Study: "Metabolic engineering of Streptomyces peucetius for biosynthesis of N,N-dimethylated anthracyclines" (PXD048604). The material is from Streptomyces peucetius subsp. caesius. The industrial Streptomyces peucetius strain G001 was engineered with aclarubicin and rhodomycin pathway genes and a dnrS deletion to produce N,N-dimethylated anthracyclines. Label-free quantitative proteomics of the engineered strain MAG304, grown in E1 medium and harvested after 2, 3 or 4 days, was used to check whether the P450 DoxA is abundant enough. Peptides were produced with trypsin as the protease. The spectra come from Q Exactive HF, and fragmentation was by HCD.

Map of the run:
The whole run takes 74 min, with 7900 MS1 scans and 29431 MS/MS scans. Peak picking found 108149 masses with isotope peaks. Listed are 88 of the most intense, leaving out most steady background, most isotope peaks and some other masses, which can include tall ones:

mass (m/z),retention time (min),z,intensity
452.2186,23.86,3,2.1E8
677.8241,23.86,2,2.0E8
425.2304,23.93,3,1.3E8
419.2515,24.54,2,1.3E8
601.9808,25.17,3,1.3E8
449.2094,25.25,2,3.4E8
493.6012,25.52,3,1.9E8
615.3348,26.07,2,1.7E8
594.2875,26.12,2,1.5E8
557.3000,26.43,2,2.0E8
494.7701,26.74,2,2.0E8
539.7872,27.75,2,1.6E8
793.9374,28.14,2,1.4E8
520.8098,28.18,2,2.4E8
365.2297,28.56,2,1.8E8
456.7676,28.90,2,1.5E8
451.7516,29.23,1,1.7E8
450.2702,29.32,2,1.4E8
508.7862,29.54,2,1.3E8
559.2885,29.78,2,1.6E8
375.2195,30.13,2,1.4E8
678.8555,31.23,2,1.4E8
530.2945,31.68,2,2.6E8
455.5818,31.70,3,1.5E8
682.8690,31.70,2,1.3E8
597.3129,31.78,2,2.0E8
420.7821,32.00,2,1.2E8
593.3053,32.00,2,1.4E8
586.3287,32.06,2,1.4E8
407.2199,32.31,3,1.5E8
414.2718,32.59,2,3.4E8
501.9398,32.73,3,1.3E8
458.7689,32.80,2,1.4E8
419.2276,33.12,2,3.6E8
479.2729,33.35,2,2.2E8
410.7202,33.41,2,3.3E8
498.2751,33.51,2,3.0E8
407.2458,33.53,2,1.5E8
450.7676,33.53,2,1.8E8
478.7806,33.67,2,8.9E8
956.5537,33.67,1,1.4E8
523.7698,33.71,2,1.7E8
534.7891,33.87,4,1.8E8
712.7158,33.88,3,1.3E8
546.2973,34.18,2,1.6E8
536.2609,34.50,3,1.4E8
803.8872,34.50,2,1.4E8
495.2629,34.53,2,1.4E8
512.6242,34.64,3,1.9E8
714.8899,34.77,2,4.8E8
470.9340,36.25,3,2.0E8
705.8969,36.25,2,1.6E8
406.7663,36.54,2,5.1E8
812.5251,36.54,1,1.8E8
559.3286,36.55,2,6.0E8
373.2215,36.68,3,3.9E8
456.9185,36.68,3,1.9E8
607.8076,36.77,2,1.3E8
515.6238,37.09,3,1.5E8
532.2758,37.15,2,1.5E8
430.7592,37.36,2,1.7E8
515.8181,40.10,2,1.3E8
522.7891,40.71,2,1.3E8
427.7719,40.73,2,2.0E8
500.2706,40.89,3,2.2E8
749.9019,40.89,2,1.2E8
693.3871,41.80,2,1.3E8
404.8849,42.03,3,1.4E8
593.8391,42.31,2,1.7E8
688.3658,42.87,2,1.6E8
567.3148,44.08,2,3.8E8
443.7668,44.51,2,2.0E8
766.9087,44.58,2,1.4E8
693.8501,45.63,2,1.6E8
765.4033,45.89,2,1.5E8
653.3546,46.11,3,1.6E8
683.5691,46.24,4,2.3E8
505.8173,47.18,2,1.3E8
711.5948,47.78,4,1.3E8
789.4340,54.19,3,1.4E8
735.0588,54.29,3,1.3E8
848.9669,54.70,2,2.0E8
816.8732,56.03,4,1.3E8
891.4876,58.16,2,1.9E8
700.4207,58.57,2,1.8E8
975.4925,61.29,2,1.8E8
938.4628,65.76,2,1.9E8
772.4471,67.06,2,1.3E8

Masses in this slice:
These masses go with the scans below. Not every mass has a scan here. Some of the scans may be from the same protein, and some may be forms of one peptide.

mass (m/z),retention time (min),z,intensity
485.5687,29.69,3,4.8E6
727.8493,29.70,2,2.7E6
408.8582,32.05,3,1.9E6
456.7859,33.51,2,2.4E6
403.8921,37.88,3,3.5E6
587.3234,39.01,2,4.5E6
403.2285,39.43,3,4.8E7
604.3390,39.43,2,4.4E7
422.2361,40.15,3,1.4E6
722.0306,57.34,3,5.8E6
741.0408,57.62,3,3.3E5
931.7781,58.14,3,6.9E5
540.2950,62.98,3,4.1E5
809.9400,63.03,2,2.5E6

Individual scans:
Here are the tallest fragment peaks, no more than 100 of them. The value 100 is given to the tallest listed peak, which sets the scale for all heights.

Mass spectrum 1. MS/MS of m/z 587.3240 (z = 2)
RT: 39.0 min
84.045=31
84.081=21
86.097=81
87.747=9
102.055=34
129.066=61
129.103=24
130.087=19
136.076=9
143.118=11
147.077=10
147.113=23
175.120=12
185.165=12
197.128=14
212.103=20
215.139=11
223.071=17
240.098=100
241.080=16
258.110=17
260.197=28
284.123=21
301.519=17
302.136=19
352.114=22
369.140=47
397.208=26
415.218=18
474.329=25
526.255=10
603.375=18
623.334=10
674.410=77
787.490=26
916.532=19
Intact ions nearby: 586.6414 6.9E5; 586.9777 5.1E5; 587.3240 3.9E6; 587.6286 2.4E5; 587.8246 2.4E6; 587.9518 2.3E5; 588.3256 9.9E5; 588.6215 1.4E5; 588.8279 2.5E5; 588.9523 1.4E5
Fragment matches:
y1: 147.113
y2: 260.197
y4: 474.329
y5: 603.375
y6: 674.410
y7: 787.490
y8: 916.532
b2: 258.110
y1-18: 129.103
y1-17: 130.087
b2-18: 240.098
b2-17: 241.080
b3-18: 369.140
a1: 102.055
int TI-18: 197.128
int TI: 215.139
int AET-18: 284.123
int AET: 302.136
int IAET: 415.218
immonium E-18: 84.045
immonium K-17: 84.081
immonium L/I: 86.097
Peptide call: EQEIAETIIK
Reliability: almost certain

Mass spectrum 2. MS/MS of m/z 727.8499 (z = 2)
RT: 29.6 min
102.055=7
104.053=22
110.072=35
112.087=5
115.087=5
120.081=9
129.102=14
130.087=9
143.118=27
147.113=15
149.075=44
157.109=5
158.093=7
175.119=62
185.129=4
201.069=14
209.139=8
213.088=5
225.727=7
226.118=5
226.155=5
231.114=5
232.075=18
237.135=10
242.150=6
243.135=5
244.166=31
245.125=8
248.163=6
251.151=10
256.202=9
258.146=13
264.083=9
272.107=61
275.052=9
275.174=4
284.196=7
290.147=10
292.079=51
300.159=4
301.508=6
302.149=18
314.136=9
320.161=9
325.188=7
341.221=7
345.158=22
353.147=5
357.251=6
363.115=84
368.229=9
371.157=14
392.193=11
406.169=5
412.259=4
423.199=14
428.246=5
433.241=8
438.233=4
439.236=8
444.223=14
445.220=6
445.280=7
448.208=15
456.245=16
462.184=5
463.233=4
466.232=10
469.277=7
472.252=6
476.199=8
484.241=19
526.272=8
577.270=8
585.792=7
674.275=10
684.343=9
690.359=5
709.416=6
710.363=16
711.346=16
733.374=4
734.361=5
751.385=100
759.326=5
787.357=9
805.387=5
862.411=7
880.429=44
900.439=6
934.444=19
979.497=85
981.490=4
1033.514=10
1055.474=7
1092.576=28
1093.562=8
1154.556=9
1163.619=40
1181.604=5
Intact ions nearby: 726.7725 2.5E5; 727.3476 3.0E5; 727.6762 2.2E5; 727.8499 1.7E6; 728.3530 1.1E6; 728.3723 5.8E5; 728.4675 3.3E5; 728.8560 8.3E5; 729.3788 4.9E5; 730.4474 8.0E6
Fragment matches:
y1: 175.119
y2: 290.147
y4: 526.272
y6: 751.385
y7: 880.429
y8: 979.497
y9: 1092.576
y10: 1163.619
b2: 292.079
b3: 363.115
b4: 476.199
y1-18: 157.109
y1-17: 158.093
y6-18: 733.374
y6-17: 734.361
y7-18: 862.411
a2: 264.083
a4: 448.208
int AI: 185.129
int HV-28: 209.139
int PQ: 226.118
int C(+57.02)A: 232.075
int HV: 237.135
int AIV: 284.196
int C(+57.02)AI: 345.158
int PQHVD: 577.270
immonium E: 102.055
immonium M: 104.053
immonium H: 110.072
immonium R-17: 112.087
Peptide call: MC(+57.02)AIVEPQHVDR
Reliability: almost certain

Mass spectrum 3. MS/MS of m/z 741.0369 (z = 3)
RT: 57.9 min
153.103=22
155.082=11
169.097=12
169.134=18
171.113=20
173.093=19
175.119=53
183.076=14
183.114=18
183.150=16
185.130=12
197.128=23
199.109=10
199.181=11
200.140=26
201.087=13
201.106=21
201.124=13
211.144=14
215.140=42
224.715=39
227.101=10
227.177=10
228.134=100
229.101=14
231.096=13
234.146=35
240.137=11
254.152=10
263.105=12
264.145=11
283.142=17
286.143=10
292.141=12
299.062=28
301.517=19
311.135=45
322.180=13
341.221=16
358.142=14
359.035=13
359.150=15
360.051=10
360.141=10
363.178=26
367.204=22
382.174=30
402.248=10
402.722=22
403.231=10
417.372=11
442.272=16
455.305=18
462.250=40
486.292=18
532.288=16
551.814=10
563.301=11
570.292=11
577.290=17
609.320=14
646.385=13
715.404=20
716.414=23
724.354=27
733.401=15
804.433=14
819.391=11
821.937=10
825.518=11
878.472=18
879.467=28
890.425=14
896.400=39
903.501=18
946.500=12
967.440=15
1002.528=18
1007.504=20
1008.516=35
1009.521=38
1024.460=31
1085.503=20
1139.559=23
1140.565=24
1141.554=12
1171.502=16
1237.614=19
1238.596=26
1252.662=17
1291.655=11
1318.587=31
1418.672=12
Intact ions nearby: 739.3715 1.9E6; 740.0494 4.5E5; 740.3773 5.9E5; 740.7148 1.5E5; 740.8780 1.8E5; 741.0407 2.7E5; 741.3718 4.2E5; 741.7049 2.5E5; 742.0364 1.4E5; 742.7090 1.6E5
Fragment matches:
y2: 234.146
y4: 462.250
y5: 577.290
y6: 724.354
y8: 896.400
y9: 967.440
y10: 1024.460
y12: 1318.587
y17^2: 890.425
b1: 171.113
b2: 228.134
b3: 341.221
b4: 442.272
b7: 733.401
b7^2: 367.204
b8: 804.433
b8^2: 402.722
b9: 903.501
a2: 200.140
int PGH: 292.141
int PGHA: 363.178
Peptide call: (+57.02)-LGLTPGHAVFFGAGDFDEVSK
Reliability: highly likely

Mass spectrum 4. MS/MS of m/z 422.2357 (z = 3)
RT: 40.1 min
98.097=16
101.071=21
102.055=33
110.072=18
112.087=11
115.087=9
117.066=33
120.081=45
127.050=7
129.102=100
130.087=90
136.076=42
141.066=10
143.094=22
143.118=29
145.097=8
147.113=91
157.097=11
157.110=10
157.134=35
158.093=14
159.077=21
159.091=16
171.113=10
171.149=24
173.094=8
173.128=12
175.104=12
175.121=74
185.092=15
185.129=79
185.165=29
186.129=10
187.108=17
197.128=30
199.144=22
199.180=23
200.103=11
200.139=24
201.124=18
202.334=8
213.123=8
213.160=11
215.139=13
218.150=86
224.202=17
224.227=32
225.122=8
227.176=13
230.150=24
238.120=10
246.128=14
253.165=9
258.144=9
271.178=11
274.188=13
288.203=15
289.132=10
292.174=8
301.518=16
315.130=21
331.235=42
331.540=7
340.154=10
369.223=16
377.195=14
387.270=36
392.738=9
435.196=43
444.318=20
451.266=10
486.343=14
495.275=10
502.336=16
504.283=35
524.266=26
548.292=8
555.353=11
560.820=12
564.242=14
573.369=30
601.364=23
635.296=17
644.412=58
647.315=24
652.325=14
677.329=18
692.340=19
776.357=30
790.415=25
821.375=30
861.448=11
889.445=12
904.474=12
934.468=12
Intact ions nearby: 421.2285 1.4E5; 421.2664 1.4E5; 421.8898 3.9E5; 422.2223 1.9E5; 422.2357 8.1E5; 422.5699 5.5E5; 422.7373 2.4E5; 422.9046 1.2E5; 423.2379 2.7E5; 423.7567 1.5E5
Fragment matches:
y1: 147.113
y2: 218.150
y3: 331.235
y4: 444.318
y5: 573.369
y8^2: 504.283
y9^2: 560.820
b2: 258.144
b5: 692.340
b6: 821.375
b7: 934.468
y1-18: 129.102
y1-17: 130.087
y2-18: 200.139
y2-17: 201.124
y5-18: 555.353
y8-18^2: 495.275
a1: 117.066
a2: 230.150
int RYD: 435.196
int RYDE: 564.242
immonium E: 102.055
immonium R-17: 112.087
immonium Y: 136.076
Peptide call: (+57.02)-SIRYDELLAK
Reliability: highly likely

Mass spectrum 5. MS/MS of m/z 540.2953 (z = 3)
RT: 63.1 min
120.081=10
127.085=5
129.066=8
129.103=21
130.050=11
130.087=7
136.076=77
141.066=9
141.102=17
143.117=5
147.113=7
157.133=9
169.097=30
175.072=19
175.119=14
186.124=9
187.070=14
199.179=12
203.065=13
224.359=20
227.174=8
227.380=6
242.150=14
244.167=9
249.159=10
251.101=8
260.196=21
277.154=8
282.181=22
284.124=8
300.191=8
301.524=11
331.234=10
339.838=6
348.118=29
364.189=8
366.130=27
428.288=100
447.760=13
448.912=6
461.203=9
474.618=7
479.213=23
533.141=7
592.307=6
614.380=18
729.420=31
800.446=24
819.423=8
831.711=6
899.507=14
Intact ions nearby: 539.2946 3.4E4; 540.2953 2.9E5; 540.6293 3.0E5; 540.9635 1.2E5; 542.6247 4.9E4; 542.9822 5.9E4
Fragment matches:
y1: 147.113
y2: 260.196
y3: 331.234
y4: 428.288
y6: 614.380
y7: 729.420
y8: 800.446
y9: 899.507
b2: 203.065
b3: 366.130
b4: 479.213
b5: 592.307
b7: 819.423
y1-18: 129.103
y1-17: 130.087
b3-18: 348.118
b4-18: 461.203
a2: 175.072
int PA-28: 141.102
int PA: 169.097
int AD: 187.070
int LL-28: 199.179
int LL: 227.174
int LQ: 242.150
int YL-28: 249.159
int SY: 251.101
int YL: 277.154
int PAL: 282.181
int SYL: 364.189
immonium Y: 136.076
Peptide call: DSYLLQVADSVPALK
Reliability: almost certain

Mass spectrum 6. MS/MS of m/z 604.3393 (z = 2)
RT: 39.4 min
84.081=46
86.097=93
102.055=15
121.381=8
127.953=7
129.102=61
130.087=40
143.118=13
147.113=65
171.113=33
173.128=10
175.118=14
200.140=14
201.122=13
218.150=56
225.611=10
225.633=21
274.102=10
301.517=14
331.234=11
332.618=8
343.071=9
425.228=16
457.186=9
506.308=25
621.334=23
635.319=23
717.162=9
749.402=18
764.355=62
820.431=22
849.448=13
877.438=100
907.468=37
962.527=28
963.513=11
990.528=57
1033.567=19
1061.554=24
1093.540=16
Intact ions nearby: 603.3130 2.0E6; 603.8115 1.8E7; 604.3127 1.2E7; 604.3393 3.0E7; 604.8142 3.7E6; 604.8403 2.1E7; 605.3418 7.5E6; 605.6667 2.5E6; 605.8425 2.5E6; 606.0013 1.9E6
Compared with scan 4, the neutral mass is about 57.02 Da lighter. Recurring here: scan 4's y1, y2 and y3. Shifted by that mass: scan 4's b2 to 201.122, b5 to 635.319, b6 to 764.355, b7 to 877.438.
Fragment matches:
y1: 147.113
y2: 218.150
y3: 331.234
b2: 201.122
b5: 635.319
b6: 764.355
b7: 877.438
b8: 990.528
b9: 1061.554
y1-18: 129.102
y1-17: 130.087
y2-18: 200.140
a2: 173.128
a7: 849.448
a8: 962.527
a9: 1033.567
immonium K-17: 84.081
immonium L/I: 86.097
immonium E: 102.055
Peptide call: SIRYDELLAK
Reliability: almost certain
Likely interfering peptide: IGESAQDFALR, 2+, precursor 603.81. Ions: b2 171.113, y1 175.118, y4 506.308, y5 621.334, y7 820.431, y8 907.468

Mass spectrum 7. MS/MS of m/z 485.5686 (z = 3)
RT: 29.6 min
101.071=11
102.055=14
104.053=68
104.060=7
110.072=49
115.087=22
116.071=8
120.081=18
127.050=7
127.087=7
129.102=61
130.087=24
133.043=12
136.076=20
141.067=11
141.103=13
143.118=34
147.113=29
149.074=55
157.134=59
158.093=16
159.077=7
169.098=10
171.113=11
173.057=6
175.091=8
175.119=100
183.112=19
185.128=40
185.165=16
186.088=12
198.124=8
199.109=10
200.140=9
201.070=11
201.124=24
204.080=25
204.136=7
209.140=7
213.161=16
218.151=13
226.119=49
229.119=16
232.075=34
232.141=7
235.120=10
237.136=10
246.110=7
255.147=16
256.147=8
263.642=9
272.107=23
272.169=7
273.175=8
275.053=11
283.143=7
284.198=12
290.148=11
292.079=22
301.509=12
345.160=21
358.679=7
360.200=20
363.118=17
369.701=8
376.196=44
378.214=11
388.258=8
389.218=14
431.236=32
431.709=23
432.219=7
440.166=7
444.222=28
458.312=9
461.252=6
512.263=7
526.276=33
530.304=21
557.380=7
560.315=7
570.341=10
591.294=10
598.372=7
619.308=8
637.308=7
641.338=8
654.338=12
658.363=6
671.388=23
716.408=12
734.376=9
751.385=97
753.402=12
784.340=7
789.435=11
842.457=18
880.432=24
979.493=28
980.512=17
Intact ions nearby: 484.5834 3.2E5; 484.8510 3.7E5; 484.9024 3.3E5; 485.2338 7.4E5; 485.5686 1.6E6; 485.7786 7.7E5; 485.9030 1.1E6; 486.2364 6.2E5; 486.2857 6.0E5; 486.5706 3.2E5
Same neutral mass as scan 2, in a different charge state and at about the same time. The peaks in common include that scan's b2, b3, y1, y2, y4, y6, y7 and y8.
Fragment matches:
y1: 175.119
y2: 290.148
y3: 389.218
y4: 526.276
y4^2: 263.642
y5: 654.338
y6: 751.385
y6^2: 376.196
y7: 880.432
y8: 979.493
b2: 292.079
b3: 363.118
y1-17: 158.093
y5-17: 637.308
y7-18^2: 431.709
int AIV: 284.198
int C(+57.02)AI: 345.160
immonium Q: 101.071
immonium E: 102.055
immonium M: 104.053
immonium H: 110.072
immonium C(cam): 133.043
Peptide call: MC(+57.02)AIVEPQHVDR
Reliability: almost certain

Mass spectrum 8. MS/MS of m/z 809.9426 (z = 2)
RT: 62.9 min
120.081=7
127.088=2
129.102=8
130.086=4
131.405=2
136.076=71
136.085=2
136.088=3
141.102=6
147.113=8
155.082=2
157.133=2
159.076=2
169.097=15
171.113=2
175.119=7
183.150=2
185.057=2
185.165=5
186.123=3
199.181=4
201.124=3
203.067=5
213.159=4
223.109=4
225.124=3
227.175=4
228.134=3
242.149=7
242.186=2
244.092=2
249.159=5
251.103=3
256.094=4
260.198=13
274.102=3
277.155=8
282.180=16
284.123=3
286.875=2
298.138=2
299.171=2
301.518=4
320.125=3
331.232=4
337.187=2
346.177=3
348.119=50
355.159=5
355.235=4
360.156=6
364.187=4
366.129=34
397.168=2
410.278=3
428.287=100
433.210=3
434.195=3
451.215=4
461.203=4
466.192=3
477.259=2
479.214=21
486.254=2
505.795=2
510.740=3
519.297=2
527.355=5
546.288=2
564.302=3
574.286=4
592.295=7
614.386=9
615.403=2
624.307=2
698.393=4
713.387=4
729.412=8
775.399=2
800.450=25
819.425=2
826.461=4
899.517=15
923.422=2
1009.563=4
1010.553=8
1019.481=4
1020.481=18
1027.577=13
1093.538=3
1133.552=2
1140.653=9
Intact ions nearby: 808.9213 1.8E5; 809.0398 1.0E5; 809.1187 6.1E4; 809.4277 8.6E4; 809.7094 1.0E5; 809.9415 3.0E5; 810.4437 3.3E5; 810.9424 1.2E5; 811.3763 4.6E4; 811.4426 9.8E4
Same neutral mass as scan 5, at another charge and at about the same time. Shared peaks include scan 5's y1, y2, y3, y4, y6, y7, y8 and y9.
Fragment matches:
y1: 147.113
y2: 260.198
y3: 331.232
y4: 428.287
y5: 527.355
y6: 614.386
y7: 729.412
y8: 800.450
y9: 899.517
y10: 1027.577
y11: 1140.653
b2: 203.067
b3: 366.129
b4: 479.214
b5: 592.295
b7: 819.425
y1-18: 129.102
y1-17: 130.086
y2-18: 242.186
y4-18: 410.278
y10-18: 1009.563
y10-17: 1010.553
b2-18: 185.057
b3-18: 348.119
b4-18: 461.203
b5-18: 574.286
a4: 451.215
a5: 564.302
int PA-28: 141.102
int PA: 169.097
int VA: 171.113
int LL-28: 199.181
int SY-28: 223.109
int LL: 227.175
int QV: 228.134
int LQ: 242.149
int YL-28: 249.159
int SY: 251.103
int ADS-18: 256.094
int ADS: 274.102
int YL: 277.155
int PAL: 282.180
int QVA: 299.171
int SYL-18: 346.177
int LLQ: 355.235
int SYL: 364.187
immonium Y: 136.076
Peptide call: DSYLLQVADSVPALK
Reliability: almost certain

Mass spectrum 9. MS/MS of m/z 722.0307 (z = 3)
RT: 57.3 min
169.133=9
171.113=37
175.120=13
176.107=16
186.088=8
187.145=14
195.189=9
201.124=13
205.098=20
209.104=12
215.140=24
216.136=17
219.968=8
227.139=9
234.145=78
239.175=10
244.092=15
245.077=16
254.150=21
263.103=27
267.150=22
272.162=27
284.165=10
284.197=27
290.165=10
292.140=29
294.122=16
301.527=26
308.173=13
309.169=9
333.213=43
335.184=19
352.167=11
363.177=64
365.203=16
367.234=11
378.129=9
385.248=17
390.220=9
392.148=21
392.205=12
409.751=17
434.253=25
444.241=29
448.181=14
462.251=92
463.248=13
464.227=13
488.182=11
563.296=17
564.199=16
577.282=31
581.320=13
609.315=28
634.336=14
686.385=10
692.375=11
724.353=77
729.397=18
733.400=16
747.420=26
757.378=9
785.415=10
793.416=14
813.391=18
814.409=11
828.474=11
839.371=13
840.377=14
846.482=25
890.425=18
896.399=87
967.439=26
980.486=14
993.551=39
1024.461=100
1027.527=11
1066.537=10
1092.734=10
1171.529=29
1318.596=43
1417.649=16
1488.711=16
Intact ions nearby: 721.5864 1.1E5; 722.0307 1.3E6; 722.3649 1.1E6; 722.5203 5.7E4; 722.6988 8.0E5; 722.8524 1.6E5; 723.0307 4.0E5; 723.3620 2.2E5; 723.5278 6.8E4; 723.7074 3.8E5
Relative to scan 3, the neutral mass is about 57.02 Da lighter. Recurring here: scan 3's y4, y5, y6, y8, y9, y10, y12 and y17^2. Shifted by that mass: that scan's b2 to 171.113, b3 to 284.197, b4 to 385.248, b8 to 747.420, b9 to 846.482.
Fragment matches:
y2: 234.145
y3: 333.213
y4: 462.251
y5: 577.282
y6: 724.353
y7: 839.371
y8: 896.399
y9: 967.439
y10: 1024.461
y11: 1171.529
y12: 1318.596
y13: 1417.649
y14: 1488.711
y15^2: 813.391
y17^2: 890.425
b2: 171.113
b3: 284.197
b4: 385.248
b8: 747.420
b9: 846.482
b10: 993.551
y2-18: 216.136
y4-18: 444.241
b4-18: 367.234
b8-18: 729.397
b8-18^2: 365.203
b9-18: 828.474
int GAG: 186.088
int LT-28: 187.145
int FG: 205.098
int HA: 209.104
int LT: 215.140
int AGD: 244.092
int DE: 245.077
int GLT-18: 254.150
int DF: 263.103
int GLT: 272.162
int PGH: 292.140
int HAV: 308.173
int FFG: 352.167
int PGHA: 363.177
int DFD: 378.129
int FDE: 392.148
int PGHAVF: 609.315
y7+i: 840.377
Peptide call: LGLTPGHAVFFGAGDFDEVSK
Reliability: almost certain

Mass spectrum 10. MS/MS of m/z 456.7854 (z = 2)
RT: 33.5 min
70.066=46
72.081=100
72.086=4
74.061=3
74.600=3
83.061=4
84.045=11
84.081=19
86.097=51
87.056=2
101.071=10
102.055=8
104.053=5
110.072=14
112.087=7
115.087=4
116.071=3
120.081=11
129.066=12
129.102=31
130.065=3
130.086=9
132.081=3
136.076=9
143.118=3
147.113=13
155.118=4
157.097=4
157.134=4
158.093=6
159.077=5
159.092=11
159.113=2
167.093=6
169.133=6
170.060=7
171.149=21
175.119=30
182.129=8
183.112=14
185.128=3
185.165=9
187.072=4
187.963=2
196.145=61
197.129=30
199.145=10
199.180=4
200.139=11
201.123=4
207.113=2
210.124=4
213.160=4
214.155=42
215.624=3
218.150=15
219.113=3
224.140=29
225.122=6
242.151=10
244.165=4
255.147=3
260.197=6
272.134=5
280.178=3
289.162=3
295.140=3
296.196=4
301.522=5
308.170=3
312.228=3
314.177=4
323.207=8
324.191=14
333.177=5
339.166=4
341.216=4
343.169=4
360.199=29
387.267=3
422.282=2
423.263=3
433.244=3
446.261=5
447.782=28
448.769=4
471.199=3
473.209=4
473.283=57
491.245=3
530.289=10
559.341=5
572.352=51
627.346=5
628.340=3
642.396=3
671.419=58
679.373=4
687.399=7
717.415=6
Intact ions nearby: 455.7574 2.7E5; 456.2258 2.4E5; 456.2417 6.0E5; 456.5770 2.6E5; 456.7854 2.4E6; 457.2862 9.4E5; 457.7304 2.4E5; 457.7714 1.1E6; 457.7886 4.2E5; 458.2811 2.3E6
Fragment matches:
y1: 175.119
y2: 289.162
y3: 360.199
y4: 473.283
y5: 572.352
y6: 671.419
b2: 242.151
b3: 341.216
y1-17: 158.093
y2-17: 272.134
y3-17: 343.169
b2-18: 224.140
b2-17: 225.122
b3-18: 323.207
b3-17: 324.191
b4-17: 423.263
a1: 101.071
a2: 214.155
parent-18^2: 447.782
int LA-28: 157.134
int VV-28: 171.149
int LA: 185.128
int IV-28: 185.165
int VV: 199.145
int IV: 213.160
int IVV: 312.228
immonium V: 72.081
immonium Q-17: 84.045
immonium L/I: 86.097
immonium N: 87.056
immonium R-17: 112.087
Peptide call: QIVVLANR
Reliability: almost certain

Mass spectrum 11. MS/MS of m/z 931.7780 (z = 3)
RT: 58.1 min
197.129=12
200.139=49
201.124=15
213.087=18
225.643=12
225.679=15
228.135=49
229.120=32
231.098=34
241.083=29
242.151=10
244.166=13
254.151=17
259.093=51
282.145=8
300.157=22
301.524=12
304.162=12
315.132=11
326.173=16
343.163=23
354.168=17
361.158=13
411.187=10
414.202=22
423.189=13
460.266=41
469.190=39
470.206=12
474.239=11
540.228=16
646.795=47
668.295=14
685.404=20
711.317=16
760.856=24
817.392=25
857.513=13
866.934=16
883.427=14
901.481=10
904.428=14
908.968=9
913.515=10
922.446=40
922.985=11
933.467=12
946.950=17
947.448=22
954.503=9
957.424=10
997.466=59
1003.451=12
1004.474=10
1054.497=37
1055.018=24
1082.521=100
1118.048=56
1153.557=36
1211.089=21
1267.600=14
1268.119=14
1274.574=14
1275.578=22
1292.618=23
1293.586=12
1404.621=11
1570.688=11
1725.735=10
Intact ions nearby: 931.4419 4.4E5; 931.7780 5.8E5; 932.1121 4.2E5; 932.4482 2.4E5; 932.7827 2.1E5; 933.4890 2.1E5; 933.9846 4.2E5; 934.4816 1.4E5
Fragment matches:
y2: 304.162
y3: 460.266
y7: 922.446
y11^2: 646.795
y12^2: 711.317
y13^2: 760.856
y14^2: 817.392
y15^2: 866.934
y16^2: 946.950
y17^2: 997.466
y19^2: 1082.521
y20^2: 1118.048
y21^2: 1153.557
y22^2: 1211.089
y23^2: 1267.600
b2: 259.093
y7-18: 904.428
y11-18: 1274.574
y11-17: 1275.578
y12-17: 1404.621
b2-18: 241.083
b3-18: 354.168
b4-18: 469.190
b5-18: 540.228
b7-18: 668.295
a2: 231.098
int LD-28: 201.124
int LD: 229.120
int AGL: 242.151
int LDA: 300.157
int DAAG: 315.132
int VEP: 326.173
int TC(+57.02)V: 361.158
int LTC(+57.02)V: 474.239
y16^2+i: 947.448
Peptide call: EELDAAGLTC(+57.02)VLVEPGTDFEADRER isolated at M+1
Reliability: almost certain

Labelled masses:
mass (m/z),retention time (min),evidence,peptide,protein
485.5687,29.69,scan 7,MC(+57.02)AIVEPQHVDR,-
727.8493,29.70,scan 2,MC(+57.02)AIVEPQHVDR,-
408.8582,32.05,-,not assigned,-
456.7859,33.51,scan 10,QIVVLANR,nuoD
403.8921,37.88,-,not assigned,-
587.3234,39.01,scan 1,EQEIAETIIK,-
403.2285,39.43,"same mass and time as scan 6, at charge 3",SIRYDELLAK,-
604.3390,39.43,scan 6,SIRYDELLAK,-
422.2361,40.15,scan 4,(+57.02)-SIRYDELLAK,-
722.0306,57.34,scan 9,LGLTPGHAVFFGAGDFDEVSK,-
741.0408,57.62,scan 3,(+57.02)-LGLTPGHAVFFGAGDFDEVSK,-
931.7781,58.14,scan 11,EELDAAGLTC(+57.02)VLVEPGTDFEADRER isolated at M+1,-
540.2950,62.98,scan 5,DSYLLQVADSVPALK,-
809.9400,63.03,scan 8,DSYLLQVADSVPALK,-